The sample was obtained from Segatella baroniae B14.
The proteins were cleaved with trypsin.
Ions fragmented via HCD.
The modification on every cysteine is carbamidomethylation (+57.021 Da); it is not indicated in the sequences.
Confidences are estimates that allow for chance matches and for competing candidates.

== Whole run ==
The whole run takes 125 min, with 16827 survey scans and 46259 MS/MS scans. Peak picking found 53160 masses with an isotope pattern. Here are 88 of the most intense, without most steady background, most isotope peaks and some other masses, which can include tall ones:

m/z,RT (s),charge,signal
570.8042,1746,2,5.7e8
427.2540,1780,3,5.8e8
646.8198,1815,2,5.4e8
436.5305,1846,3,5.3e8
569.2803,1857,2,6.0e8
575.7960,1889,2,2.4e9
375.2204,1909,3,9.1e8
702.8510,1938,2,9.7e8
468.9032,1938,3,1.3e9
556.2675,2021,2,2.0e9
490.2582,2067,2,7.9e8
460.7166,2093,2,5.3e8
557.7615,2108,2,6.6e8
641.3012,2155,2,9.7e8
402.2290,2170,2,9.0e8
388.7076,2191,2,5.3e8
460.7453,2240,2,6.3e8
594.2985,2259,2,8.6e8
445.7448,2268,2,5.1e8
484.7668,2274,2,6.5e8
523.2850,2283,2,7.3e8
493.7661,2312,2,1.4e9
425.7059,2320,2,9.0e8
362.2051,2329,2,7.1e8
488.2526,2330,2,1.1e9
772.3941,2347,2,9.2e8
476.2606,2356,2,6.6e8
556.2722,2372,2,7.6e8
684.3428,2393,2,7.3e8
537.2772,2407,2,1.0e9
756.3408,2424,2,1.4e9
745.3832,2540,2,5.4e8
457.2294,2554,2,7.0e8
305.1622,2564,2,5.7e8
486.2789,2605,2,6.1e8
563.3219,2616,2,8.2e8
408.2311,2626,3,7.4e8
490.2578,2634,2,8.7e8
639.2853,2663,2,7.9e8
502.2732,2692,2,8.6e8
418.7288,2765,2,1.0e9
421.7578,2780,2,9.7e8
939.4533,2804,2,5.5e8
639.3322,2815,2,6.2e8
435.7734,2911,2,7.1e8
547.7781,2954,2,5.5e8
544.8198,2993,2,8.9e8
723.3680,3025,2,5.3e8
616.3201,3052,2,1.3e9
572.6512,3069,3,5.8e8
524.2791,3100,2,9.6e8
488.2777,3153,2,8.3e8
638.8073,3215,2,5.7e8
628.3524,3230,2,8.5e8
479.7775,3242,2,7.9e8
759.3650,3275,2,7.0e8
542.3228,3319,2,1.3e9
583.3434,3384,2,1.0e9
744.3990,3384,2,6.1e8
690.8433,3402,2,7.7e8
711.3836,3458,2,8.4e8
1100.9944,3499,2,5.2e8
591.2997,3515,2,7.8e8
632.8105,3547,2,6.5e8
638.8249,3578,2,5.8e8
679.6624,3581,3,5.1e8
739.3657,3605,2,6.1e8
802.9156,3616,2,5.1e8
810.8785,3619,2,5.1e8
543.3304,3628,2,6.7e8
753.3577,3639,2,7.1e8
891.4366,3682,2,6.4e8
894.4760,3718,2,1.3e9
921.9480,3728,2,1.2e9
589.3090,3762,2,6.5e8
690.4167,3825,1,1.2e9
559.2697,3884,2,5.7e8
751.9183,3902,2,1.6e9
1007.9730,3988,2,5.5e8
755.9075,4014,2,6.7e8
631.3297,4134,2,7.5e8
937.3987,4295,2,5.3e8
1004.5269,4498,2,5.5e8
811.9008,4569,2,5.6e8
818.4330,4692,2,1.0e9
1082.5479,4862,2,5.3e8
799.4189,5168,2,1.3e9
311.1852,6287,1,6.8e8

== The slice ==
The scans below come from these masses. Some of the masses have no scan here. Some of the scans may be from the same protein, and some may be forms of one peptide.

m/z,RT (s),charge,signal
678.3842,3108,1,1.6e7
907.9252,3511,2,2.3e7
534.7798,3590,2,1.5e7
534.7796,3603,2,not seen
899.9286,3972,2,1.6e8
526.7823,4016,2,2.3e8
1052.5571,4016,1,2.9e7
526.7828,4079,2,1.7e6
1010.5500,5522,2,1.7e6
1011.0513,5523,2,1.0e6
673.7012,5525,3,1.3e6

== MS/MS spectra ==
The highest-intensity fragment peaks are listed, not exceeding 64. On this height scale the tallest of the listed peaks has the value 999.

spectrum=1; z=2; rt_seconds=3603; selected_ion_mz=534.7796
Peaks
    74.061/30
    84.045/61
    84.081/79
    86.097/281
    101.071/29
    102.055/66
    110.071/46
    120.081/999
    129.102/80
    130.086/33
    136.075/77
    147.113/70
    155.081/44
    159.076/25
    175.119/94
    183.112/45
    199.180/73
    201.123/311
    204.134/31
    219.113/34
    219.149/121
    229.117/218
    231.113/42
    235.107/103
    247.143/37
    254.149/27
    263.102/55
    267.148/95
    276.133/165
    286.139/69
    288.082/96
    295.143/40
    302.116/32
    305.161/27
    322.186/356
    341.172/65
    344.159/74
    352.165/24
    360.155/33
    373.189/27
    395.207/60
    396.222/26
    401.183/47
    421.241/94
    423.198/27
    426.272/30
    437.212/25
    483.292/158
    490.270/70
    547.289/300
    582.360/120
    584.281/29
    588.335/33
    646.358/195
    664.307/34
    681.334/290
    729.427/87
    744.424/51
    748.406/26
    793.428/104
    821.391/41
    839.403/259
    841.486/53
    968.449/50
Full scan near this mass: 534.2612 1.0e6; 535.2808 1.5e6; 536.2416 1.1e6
Explained peaks: 147.113 y1 +K | 490.270 y4 +PM(+15.99)V | 547.289 y5 +G | 646.358 y6 +V | 793.428 y7 +F | 276.133 b3 +AGF | 423.198 b4 +F | 129.102 y1-H2O | 130.086 y1-NH3 | 426.272 y4-CH4SO | 483.292 y5-CH4SO | 582.360 y6-CH4SO | 729.427 y7-CH4SO | 101.071 a2 | 395.207 a4 | 254.149 int VGP | 302.116 int GPM(+15.99) | 352.165 int GFF | 401.183 int VGPM(+15.99) | 84.081 K-NH3 immonium | 120.081 F immonium
What it could be:
  AGFFVGPM(+15.99)VK (confidence 0.99)
Source protein: Outer membrane protein beta-barrel domain-containing protein (PBR_2304, D8DU39, Segatella baroniae)
Likely interfering peptide: VEGTPFDFR (2+, m/z 534.26): 175.119 y1 | 229.117 b2 | 286.139 b3 | 322.186 y2 | 437.212 y3 | 584.281 y4 | 681.334 y5 | 839.403 y7 | 968.449 y8

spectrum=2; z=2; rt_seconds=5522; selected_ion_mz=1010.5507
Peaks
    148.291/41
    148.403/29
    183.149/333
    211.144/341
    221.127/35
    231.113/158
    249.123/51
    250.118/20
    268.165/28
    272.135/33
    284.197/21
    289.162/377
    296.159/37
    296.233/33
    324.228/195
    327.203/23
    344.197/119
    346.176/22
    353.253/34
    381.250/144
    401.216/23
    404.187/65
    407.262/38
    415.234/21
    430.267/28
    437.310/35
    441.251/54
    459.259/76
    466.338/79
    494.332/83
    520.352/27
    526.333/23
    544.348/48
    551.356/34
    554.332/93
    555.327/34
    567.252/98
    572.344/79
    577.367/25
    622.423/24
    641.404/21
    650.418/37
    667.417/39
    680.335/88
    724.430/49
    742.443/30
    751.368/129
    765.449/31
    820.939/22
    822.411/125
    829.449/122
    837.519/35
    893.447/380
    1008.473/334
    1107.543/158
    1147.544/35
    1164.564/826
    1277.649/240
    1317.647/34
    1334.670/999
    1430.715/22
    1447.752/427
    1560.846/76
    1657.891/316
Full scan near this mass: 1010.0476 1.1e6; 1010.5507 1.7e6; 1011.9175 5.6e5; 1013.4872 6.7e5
Explained peaks: 289.162 y2 +NR | 404.187 y3 +D | 567.252 y4 +Y | 680.335 y5 +L | 751.368 y6 +A | 822.411 y7 +A | 893.447 y8 +A | 1008.473 y9 +D | 1107.543 y10 +V | 1164.564 y11 +G | 1277.649 y12 +L | 1334.670 y13 +G | 1447.752 y14 +I | 1560.846 y15 +I | 1657.891 y16 +P | 829.449 y16^2 | 249.123 b2 +FT | 459.259 b4 +LP | 572.344 b5 +I | 742.443 b7 +IG | 272.135 y2-NH3 | 1147.544 y11-NH3 | 1317.647 y13-NH3 | 1430.715 y14-NH3 | 820.939 y16-NH3^2 | 231.113 b2-H2O | 344.197 b3-H2O | 441.251 b4-H2O | 554.332 b5-H2O | 667.417 b6-H2O | 837.519 b8-H2O | 221.127 a2 | 544.348 a5 | 183.149 int LP-CO | 211.144 int LP | 284.197 int IIG | 324.228 int LPI | 327.203 int GLGV | 381.250 int PIIG | 437.310 int LPII | 494.332 int PIIGL | 551.356 int PIIGLG
What it could be:
  FTLPIIGLGVDAAALYDNR picked at isotope +1 (confidence 0.99)
Source protein: Outer membrane protein beta-barrel domain-containing protein (PBR_2304, D8DU39, Segatella baroniae)

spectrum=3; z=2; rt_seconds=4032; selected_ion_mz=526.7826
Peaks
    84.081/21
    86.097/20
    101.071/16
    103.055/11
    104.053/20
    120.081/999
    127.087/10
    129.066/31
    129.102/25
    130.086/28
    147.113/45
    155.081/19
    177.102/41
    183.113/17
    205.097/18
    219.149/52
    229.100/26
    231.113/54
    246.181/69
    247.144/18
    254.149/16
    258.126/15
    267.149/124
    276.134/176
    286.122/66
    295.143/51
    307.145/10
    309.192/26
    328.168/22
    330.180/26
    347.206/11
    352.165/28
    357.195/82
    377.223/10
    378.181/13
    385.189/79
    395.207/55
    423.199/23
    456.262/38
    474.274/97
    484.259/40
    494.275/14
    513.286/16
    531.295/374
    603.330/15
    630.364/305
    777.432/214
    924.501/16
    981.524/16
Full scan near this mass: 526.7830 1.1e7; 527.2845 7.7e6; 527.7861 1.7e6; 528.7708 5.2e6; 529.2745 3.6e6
Relative to scan 1, this peptide measures about 15.99 Da lighter. Recurring here: that scan's b3, b4 and y1. Shifted by that mass: scan 1's y4 to 474.274, y5 to 531.295, y6 to 630.364, y7 to 777.432.
Explained peaks: 147.113 y1 +K | 246.181 y2 +V | 377.223 y3 +M | 474.274 y4 +P | 531.295 y5 +G | 630.364 y6 +V | 777.432 y7 +F | 924.501 y8 +F | 981.524 y9 +G | 129.066 b2 +AG | 276.134 b3 +F | 423.199 b4 +F | 129.102 y1-H2O | 130.086 y1-NH3 | 456.262 y4-H2O | 258.126 b3-H2O | 101.071 a2 | 395.207 a4 | 127.087 int GP-CO | 155.081 int GP | 177.102 int GF-CO | 205.097 int GF | 219.149 int FV-CO | 229.100 int PM | 247.144 int FV | 254.149 int VGP | 267.149 int FF-CO | 286.122 int GPM | 295.143 int FF | 328.168 int PMV | 352.165 int GFF | 385.189 int VGPM | 84.081 K-NH3 immonium | 104.053 M immonium | 120.081 F immonium
What it could be:
  AGFFVGPMVK (confidence 0.99)
Source protein: Outer membrane protein beta-barrel domain-containing protein (PBR_2304, D8DU39, Segatella baroniae)

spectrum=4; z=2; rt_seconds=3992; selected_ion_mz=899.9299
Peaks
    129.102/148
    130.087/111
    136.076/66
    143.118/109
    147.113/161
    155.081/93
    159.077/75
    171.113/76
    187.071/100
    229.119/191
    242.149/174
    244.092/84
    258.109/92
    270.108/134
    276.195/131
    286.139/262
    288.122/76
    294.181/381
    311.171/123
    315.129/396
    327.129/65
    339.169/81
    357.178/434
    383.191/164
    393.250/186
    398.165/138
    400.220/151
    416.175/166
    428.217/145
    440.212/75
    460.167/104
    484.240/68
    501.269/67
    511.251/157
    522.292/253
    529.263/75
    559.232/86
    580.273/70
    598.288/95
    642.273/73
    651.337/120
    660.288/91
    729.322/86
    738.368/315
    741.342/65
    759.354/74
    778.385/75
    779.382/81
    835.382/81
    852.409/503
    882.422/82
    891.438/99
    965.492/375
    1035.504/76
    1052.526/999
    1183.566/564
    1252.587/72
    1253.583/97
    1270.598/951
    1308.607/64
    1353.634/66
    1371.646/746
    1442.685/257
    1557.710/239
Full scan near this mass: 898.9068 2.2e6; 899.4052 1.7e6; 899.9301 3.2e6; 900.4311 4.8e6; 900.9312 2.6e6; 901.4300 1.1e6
Explained peaks: 147.113 y1 +K | 294.181 y2 +F | 393.250 y3 +V | 522.292 y4 +E | 651.337 y5 +E | 738.368 y6 +S | 852.409 y7 +N | 965.492 y8 +L | 1052.526 y9 +S | 1183.566 y10 +M | 1270.598 y11 +S | 1371.646 y12 +T | 1442.685 y13 +A | 1557.710 y14 +D | 242.149 b3 +AGI | 357.178 b4 +D | 428.217 b5 +A | 529.263 b6 +T | 129.102 y1-H2O | 130.087 y1-NH3 | 835.382 y7-NH3 | 1035.504 y9-NH3 | 1252.587 y11-H2O | 1253.583 y11-NH3 | 1353.634 y12-H2O | 339.169 b4-H2O | 511.251 b6-H2O | 598.288 b7-H2O | 729.322 b8-H2O | 400.220 a5 | 501.269 a6 | 143.118 int GI-CO | 159.077 int DA-CO | 171.113 int GI | 187.071 int DA | 229.119 int ID | 286.139 int GID | 460.167 int NSEE
What it could be:
  AGIDATSMSLNSEEVFK (confidence 0.99)
Source protein: Outer membrane protein beta-barrel domain-containing protein (PBR_2304, D8DU39, Segatella baroniae)

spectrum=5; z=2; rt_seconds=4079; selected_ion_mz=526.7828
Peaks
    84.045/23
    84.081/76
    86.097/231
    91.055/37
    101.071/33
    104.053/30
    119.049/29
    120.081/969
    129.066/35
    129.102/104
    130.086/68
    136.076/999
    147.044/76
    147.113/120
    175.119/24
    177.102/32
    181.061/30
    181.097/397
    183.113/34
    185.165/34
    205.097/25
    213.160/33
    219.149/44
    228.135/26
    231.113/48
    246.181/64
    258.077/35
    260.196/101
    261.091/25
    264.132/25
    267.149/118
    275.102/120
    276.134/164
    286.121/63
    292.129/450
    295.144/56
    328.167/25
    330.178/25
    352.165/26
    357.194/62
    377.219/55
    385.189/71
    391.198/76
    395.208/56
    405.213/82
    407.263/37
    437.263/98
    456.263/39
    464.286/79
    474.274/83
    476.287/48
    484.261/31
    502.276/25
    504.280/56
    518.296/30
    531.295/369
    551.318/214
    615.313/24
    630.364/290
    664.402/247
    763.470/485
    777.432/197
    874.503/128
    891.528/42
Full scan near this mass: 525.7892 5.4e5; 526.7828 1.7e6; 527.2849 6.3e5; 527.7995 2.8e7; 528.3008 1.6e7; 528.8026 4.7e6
Same precursor as scan 3. Recurring here: that scan's b3, y1, y2, y3, y4, y5, y6 and y7.
Explained peaks: 147.113 y1 +K | 246.181 y2 +V | 377.219 y3 +M | 474.274 y4 +P | 531.295 y5 +G | 630.364 y6 +V | 777.432 y7 +F | 129.066 b2 +AG | 276.134 b3 +F | 129.102 y1-H2O | 130.086 y1-NH3 | 456.263 y4-H2O | 101.071 a2 | 286.121 int GPM | 328.167 int PMV | 352.165 int GFF | 385.189 int VGPM | 84.081 K-NH3 immonium | 104.053 M immonium | 120.081 F immonium
What it could be:
  AGFFVGPMVK (confidence 0.99)
Source protein: Outer membrane protein beta-barrel domain-containing protein (PBR_2304, D8DU39, Segatella baroniae)

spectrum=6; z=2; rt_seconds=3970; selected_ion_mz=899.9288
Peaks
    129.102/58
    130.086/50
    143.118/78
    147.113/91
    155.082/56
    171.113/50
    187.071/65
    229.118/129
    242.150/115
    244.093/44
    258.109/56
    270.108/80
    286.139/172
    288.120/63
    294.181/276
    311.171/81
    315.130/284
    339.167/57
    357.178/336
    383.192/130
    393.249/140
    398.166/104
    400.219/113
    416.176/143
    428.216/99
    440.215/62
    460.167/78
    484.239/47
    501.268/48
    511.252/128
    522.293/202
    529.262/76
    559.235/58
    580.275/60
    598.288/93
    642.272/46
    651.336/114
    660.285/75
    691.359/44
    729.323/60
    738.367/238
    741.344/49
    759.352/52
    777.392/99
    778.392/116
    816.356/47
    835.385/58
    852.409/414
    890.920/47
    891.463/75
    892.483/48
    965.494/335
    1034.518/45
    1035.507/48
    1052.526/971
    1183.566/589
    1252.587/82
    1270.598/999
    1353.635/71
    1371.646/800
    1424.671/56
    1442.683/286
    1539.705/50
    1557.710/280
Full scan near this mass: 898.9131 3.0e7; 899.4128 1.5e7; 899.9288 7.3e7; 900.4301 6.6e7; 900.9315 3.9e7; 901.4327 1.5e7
Same precursor as scan 4 and at about the same time. Recurring here: scan 4's y7, y8, y9, y10, y11, y12, y13 and y14.
Explained peaks: 147.113 y1 +K | 294.181 y2 +F | 393.249 y3 +V | 522.293 y4 +E | 651.336 y5 +E | 738.367 y6 +S | 852.409 y7 +N | 965.494 y8 +L | 1052.526 y9 +S | 1183.566 y10 +M | 1270.598 y11 +S | 1371.646 y12 +T | 1442.683 y13 +A | 1557.710 y14 +D | 242.150 b3 +AGI | 357.178 b4 +D | 428.216 b5 +A | 529.262 b6 +T | 129.102 y1-H2O | 130.086 y1-NH3 | 835.385 y7-NH3 | 1034.518 y9-H2O | 1035.507 y9-NH3 | 1252.587 y11-H2O | 1353.635 y12-H2O | 1424.671 y13-H2O | 1539.705 y14-H2O | 339.167 b4-H2O | 511.252 b6-H2O | 598.288 b7-H2O | 729.323 b8-H2O | 816.356 b9-H2O | 400.219 a5 | 501.268 a6 | 890.920 precursor-H2O^2 | 143.118 int GI-CO | 171.113 int GI | 187.071 int DA | 229.118 int ID | 270.108 int DAT-H2O | 286.139 int GID | 288.120 int DAT | 460.167 int NSEE
What it could be:
  AGIDATSMSLNSEEVFK (confidence 0.99)
Source protein: Outer membrane protein beta-barrel domain-containing protein (PBR_2304, D8DU39, Segatella baroniae)

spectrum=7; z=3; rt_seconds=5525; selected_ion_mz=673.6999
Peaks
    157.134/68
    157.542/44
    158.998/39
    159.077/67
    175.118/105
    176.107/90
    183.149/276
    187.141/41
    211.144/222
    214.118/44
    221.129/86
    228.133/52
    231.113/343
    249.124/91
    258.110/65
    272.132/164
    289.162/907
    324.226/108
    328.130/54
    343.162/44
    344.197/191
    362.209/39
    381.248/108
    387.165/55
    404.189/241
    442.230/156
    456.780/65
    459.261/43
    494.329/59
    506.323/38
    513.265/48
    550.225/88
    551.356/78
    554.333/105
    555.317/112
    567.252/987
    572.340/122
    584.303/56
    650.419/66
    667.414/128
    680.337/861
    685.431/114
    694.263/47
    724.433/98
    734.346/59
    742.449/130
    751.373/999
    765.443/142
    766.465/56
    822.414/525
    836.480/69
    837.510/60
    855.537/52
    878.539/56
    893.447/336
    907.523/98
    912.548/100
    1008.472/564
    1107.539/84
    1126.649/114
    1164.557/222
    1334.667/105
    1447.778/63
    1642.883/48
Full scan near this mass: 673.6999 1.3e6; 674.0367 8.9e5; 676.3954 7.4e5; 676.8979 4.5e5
Explained peaks: 175.118 y1 +R | 289.162 y2 +N | 404.189 y3 +D | 567.252 y4 +Y | 680.337 y5 +L | 751.373 y6 +A | 822.414 y7 +A | 893.447 y8 +A | 1008.472 y9 +D | 1107.539 y10 +V | 1164.557 y11 +G | 1334.667 y13 +GL | 1447.778 y14 +I | 249.124 b2 +FT | 362.209 b3 +L | 459.261 b4 +P | 572.340 b5 +I | 685.431 b6 +I | 742.449 b7 +G | 855.537 b8 +L | 912.548 b9 +G | 1126.649 b11 +VD | 272.132 y2-NH3 | 387.165 y3-NH3 | 550.225 y4-NH3 | 734.346 y6-NH3 | 231.113 b2-H2O | 344.197 b3-H2O | 554.333 b5-H2O | 667.414 b6-H2O | 724.433 b7-H2O | 837.510 b8-H2O | 221.129 a2 | 183.149 int LP-CO | 211.144 int LP | 214.118 int AAA | 228.133 int GLG | 258.110 int DAA | 324.226 int LPI | 343.162 int GVDA | 381.248 int PIIG | 551.356 int PIIGLG
What it could be:
  FTLPIIGLGVDAAALYDNR (confidence 0.99)
Source protein: Outer membrane protein beta-barrel domain-containing protein (PBR_2304, D8DU39, Segatella baroniae)

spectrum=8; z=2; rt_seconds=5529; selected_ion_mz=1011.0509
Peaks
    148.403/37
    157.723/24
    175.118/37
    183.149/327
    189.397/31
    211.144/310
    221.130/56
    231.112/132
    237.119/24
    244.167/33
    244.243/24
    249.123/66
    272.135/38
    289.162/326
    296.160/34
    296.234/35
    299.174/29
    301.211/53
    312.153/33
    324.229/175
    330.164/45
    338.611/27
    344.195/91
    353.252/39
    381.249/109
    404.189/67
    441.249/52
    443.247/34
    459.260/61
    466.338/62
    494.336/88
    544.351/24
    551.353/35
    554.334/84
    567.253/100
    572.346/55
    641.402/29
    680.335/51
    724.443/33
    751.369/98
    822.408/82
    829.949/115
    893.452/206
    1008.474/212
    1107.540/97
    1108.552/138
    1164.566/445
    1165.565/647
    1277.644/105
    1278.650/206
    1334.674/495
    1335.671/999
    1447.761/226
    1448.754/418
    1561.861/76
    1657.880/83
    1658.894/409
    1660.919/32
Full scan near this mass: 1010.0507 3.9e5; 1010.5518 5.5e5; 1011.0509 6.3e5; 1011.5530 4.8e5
Explained peaks: 175.118 y1 +R | 289.162 y2 +N | 404.189 y3 +D | 567.253 y4 +Y | 680.335 y5 +L | 751.369 y6 +A | 822.408 y7 +A | 893.452 y8 +A | 1008.474 y9 +D | 1107.540 y10 +V | 1164.566 y11 +G | 1277.644 y12 +L | 1334.674 y13 +G | 1447.761 y14 +I | 1657.880 y16 +PI | 249.123 b2 +FT | 459.260 b4 +LP | 572.346 b5 +I | 272.135 y2-NH3 | 231.112 b2-H2O | 344.195 b3-H2O | 441.249 b4-H2O | 554.334 b5-H2O | 724.443 b7-H2O | 221.130 a2 | 544.351 a5 | 183.149 int LP-CO | 211.144 int LP | 324.229 int LPI | 381.249 int PIIG | 494.336 int PIIGL | 551.353 int PIIGLG | 1108.552 y10 isotope | 1165.565 y11 isotope | 1278.650 y12 isotope | 1335.671 y13 isotope | 1448.754 y14 isotope | 1658.894 y16 isotope
What it could be:
  FTLPIIGLGVDAAALYDNR picked at isotope +2 (confidence 0.99)
Source protein: Outer membrane protein beta-barrel domain-containing protein (PBR_2304, D8DU39, Segatella baroniae)

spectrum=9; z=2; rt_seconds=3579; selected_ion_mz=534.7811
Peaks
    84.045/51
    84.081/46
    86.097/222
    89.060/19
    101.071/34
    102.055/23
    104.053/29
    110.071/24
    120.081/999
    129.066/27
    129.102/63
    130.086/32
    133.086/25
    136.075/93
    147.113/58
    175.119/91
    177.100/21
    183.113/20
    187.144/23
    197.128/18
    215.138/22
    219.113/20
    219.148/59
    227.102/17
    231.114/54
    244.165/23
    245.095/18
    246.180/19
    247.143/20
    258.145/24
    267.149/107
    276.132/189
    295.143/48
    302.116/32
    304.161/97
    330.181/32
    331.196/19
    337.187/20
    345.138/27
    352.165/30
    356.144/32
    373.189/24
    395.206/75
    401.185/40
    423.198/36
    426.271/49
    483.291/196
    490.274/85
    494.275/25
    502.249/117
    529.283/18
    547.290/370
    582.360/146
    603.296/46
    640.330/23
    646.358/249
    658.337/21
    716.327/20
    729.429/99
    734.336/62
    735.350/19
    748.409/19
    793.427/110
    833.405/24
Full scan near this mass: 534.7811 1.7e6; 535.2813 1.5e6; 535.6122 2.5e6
Same precursor as scan 1 and at about the same time. The peaks in common include that scan's b3, b4, y1, y4, y5, y6 and y7.
Explained peaks: 147.113 y1 +K | 246.180 y2 +V | 490.274 y4 +PM(+15.99) | 547.290 y5 +G | 646.358 y6 +V | 793.427 y7 +F | 129.066 b2 +AG | 276.132 b3 +F | 423.198 b4 +F | 129.102 y1-H2O | 130.086 y1-NH3 | 426.271 y4-CH4SO | 483.291 y5-CH4SO | 582.360 y6-CH4SO | 729.429 y7-CH4SO | 658.337 b7-H2O | 101.071 a2 | 395.206 a4 | 219.148 int FV-CO | 245.095 int PM(+15.99) | 247.143 int FV | 267.149 int FF-CO | 295.143 int FF | 302.116 int GPM(+15.99) | 352.165 int GFF | 401.185 int VGPM(+15.99) | 84.081 K-NH3 immonium | 104.053 M immonium | 120.081 F immonium
What it could be:
  AGFFVGPM(+15.99)VK (confidence 0.99)
Source protein: Outer membrane protein beta-barrel domain-containing protein (PBR_2304, D8DU39, Segatella baroniae)

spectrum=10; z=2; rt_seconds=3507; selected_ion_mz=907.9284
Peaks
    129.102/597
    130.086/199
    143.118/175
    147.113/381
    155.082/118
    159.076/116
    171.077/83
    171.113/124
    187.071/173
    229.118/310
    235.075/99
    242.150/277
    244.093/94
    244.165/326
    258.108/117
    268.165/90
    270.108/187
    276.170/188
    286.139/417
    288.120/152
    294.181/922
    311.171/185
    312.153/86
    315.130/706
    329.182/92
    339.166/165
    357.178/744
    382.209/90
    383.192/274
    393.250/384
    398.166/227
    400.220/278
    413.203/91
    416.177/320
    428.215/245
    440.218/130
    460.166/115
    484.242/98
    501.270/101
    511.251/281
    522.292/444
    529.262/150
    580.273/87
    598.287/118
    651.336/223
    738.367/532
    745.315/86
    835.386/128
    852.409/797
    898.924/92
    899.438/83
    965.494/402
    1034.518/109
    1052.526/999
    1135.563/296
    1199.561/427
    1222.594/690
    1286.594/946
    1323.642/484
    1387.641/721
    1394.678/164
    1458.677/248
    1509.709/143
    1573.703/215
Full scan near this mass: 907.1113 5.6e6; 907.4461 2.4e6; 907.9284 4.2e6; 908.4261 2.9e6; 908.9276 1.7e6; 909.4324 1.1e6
Compared with scan 4, the neutral mass is about 16.00 Da heavier. The peaks in common include scan 4's y2, y3, y4, y5, y6, y7, y8 and y9. Moved by the same mass: that scan's y10 to 1199.561, y11 to 1286.594, y12 to 1387.641, y13 to 1458.677, y14 to 1573.703.
Explained peaks: 147.113 y1 +K | 294.181 y2 +F | 393.250 y3 +V | 522.292 y4 +E | 651.336 y5 +E | 738.367 y6 +S | 852.409 y7 +N | 965.494 y8 +L | 1052.526 y9 +S | 1199.561 y10 +M(+15.99) | 1286.594 y11 +S | 1387.641 y12 +T | 1458.677 y13 +A | 1573.703 y14 +D | 242.150 b3 +AGI | 357.178 b4 +D | 428.215 b5 +A | 529.262 b6 +T | 129.102 y1-H2O | 130.086 y1-NH3 | 276.170 y2-H2O | 835.386 y7-NH3 | 1034.518 y9-H2O | 1135.563 y10-CH4SO | 1222.594 y11-CH4SO | 1323.642 y12-CH4SO | 1394.678 y13-CH4SO | 1509.709 y14-CH4SO | 339.166 b4-H2O | 511.251 b6-H2O | 598.287 b7-H2O | 745.315 b8-H2O | 329.182 a4 | 400.220 a5 | 501.270 a6 | 898.924 precursor-H2O^2 | 143.118 int GI-CO | 159.076 int DA-CO | 171.113 int GI | 187.071 int DA | 229.118 int ID | 235.075 int SM(+15.99) | 270.108 int DAT-H2O | 286.139 int GID | 288.120 int DAT | 460.166 int NSEE
What it could be:
  AGIDATSM(+15.99)SLNSEEVFK (confidence 0.99)
Source protein: Outer membrane protein beta-barrel domain-containing protein (PBR_2304, D8DU39, Segatella baroniae)

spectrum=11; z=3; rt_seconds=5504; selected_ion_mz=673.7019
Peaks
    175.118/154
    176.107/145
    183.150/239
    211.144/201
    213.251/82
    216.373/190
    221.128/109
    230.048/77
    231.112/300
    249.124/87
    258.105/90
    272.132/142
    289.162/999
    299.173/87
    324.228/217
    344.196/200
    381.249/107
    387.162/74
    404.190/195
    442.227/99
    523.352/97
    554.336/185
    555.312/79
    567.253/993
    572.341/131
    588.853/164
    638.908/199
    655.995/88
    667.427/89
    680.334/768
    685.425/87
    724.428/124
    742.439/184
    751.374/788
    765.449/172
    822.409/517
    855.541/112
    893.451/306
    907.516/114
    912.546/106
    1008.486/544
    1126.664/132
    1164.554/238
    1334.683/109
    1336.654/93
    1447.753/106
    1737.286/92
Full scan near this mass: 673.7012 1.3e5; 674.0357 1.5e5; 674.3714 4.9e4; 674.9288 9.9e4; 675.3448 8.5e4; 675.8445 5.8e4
Same precursor as scan 7 and at about the same time. Recurring here: scan 7's y5, y6, y7, y8, y9, y11, y13 and y14.
Explained peaks: 175.118 y1 +R | 289.162 y2 +N | 404.190 y3 +D | 567.253 y4 +Y | 680.334 y5 +L | 751.374 y6 +A | 822.409 y7 +A | 893.451 y8 +A | 1008.486 y9 +D | 1164.554 y11 +GV | 1334.683 y13 +GL | 1447.753 y14 +I | 249.124 b2 +FT | 572.341 b5 +LPI | 685.425 b6 +I | 742.439 b7 +G | 855.541 b8 +L | 912.546 b9 +G | 1126.664 b11 +VD | 272.132 y2-NH3 | 387.162 y3-NH3 | 231.112 b2-H2O | 344.196 b3-H2O | 554.336 b5-H2O | 667.427 b6-H2O | 724.428 b7-H2O | 221.128 a2 | 183.150 int LP-CO | 211.144 int LP | 324.228 int LPI | 381.249 int PIIG
What it could be:
  FTLPIIGLGVDAAALYDNR (confidence 0.99)
Source protein: Outer membrane protein beta-barrel domain-containing protein (PBR_2304, D8DU39, Segatella baroniae)

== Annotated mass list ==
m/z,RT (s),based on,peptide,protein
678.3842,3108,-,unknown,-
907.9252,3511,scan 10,AGIDATSM(+15.99)SLNSEEVFK,Outer membrane protein beta-barrel domain-containing protein (D8DU39)
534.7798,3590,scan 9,AGFFVGPM(+15.99)VK,Outer membrane protein beta-barrel domain-containing protein (D8DU39)
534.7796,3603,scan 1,AGFFVGPM(+15.99)VK,Outer membrane protein beta-barrel domain-containing protein (D8DU39)
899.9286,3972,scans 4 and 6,AGIDATSMSLNSEEVFK,Outer membrane protein beta-barrel domain-containing protein (D8DU39)
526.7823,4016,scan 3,AGFFVGPMVK,Outer membrane protein beta-barrel domain-containing protein (D8DU39)
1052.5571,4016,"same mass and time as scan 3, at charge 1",AGFFVGPMVK,Outer membrane protein beta-barrel domain-containing protein (D8DU39)
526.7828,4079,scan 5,AGFFVGPMVK,Outer membrane protein beta-barrel domain-containing protein (D8DU39)
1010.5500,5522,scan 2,FTLPIIGLGVDAAALYDNR picked at isotope +1,Outer membrane protein beta-barrel domain-containing protein (D8DU39)
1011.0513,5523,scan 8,FTLPIIGLGVDAAALYDNR picked at isotope +2,Outer membrane protein beta-barrel domain-containing protein (D8DU39)
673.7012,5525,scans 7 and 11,FTLPIIGLGVDAAALYDNR,Outer membrane protein beta-barrel domain-containing protein (D8DU39)

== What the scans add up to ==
- Scans 1, 2, 3, 4, 5, 6, 7, 8, 9, 10 and 11: 3 peptides of Outer membrane protein beta-barrel domain-containing protein (PBR_2304, D8DU39, Segatella baroniae). These scans cover residues 29-45 and 50-78 of its 206 residues.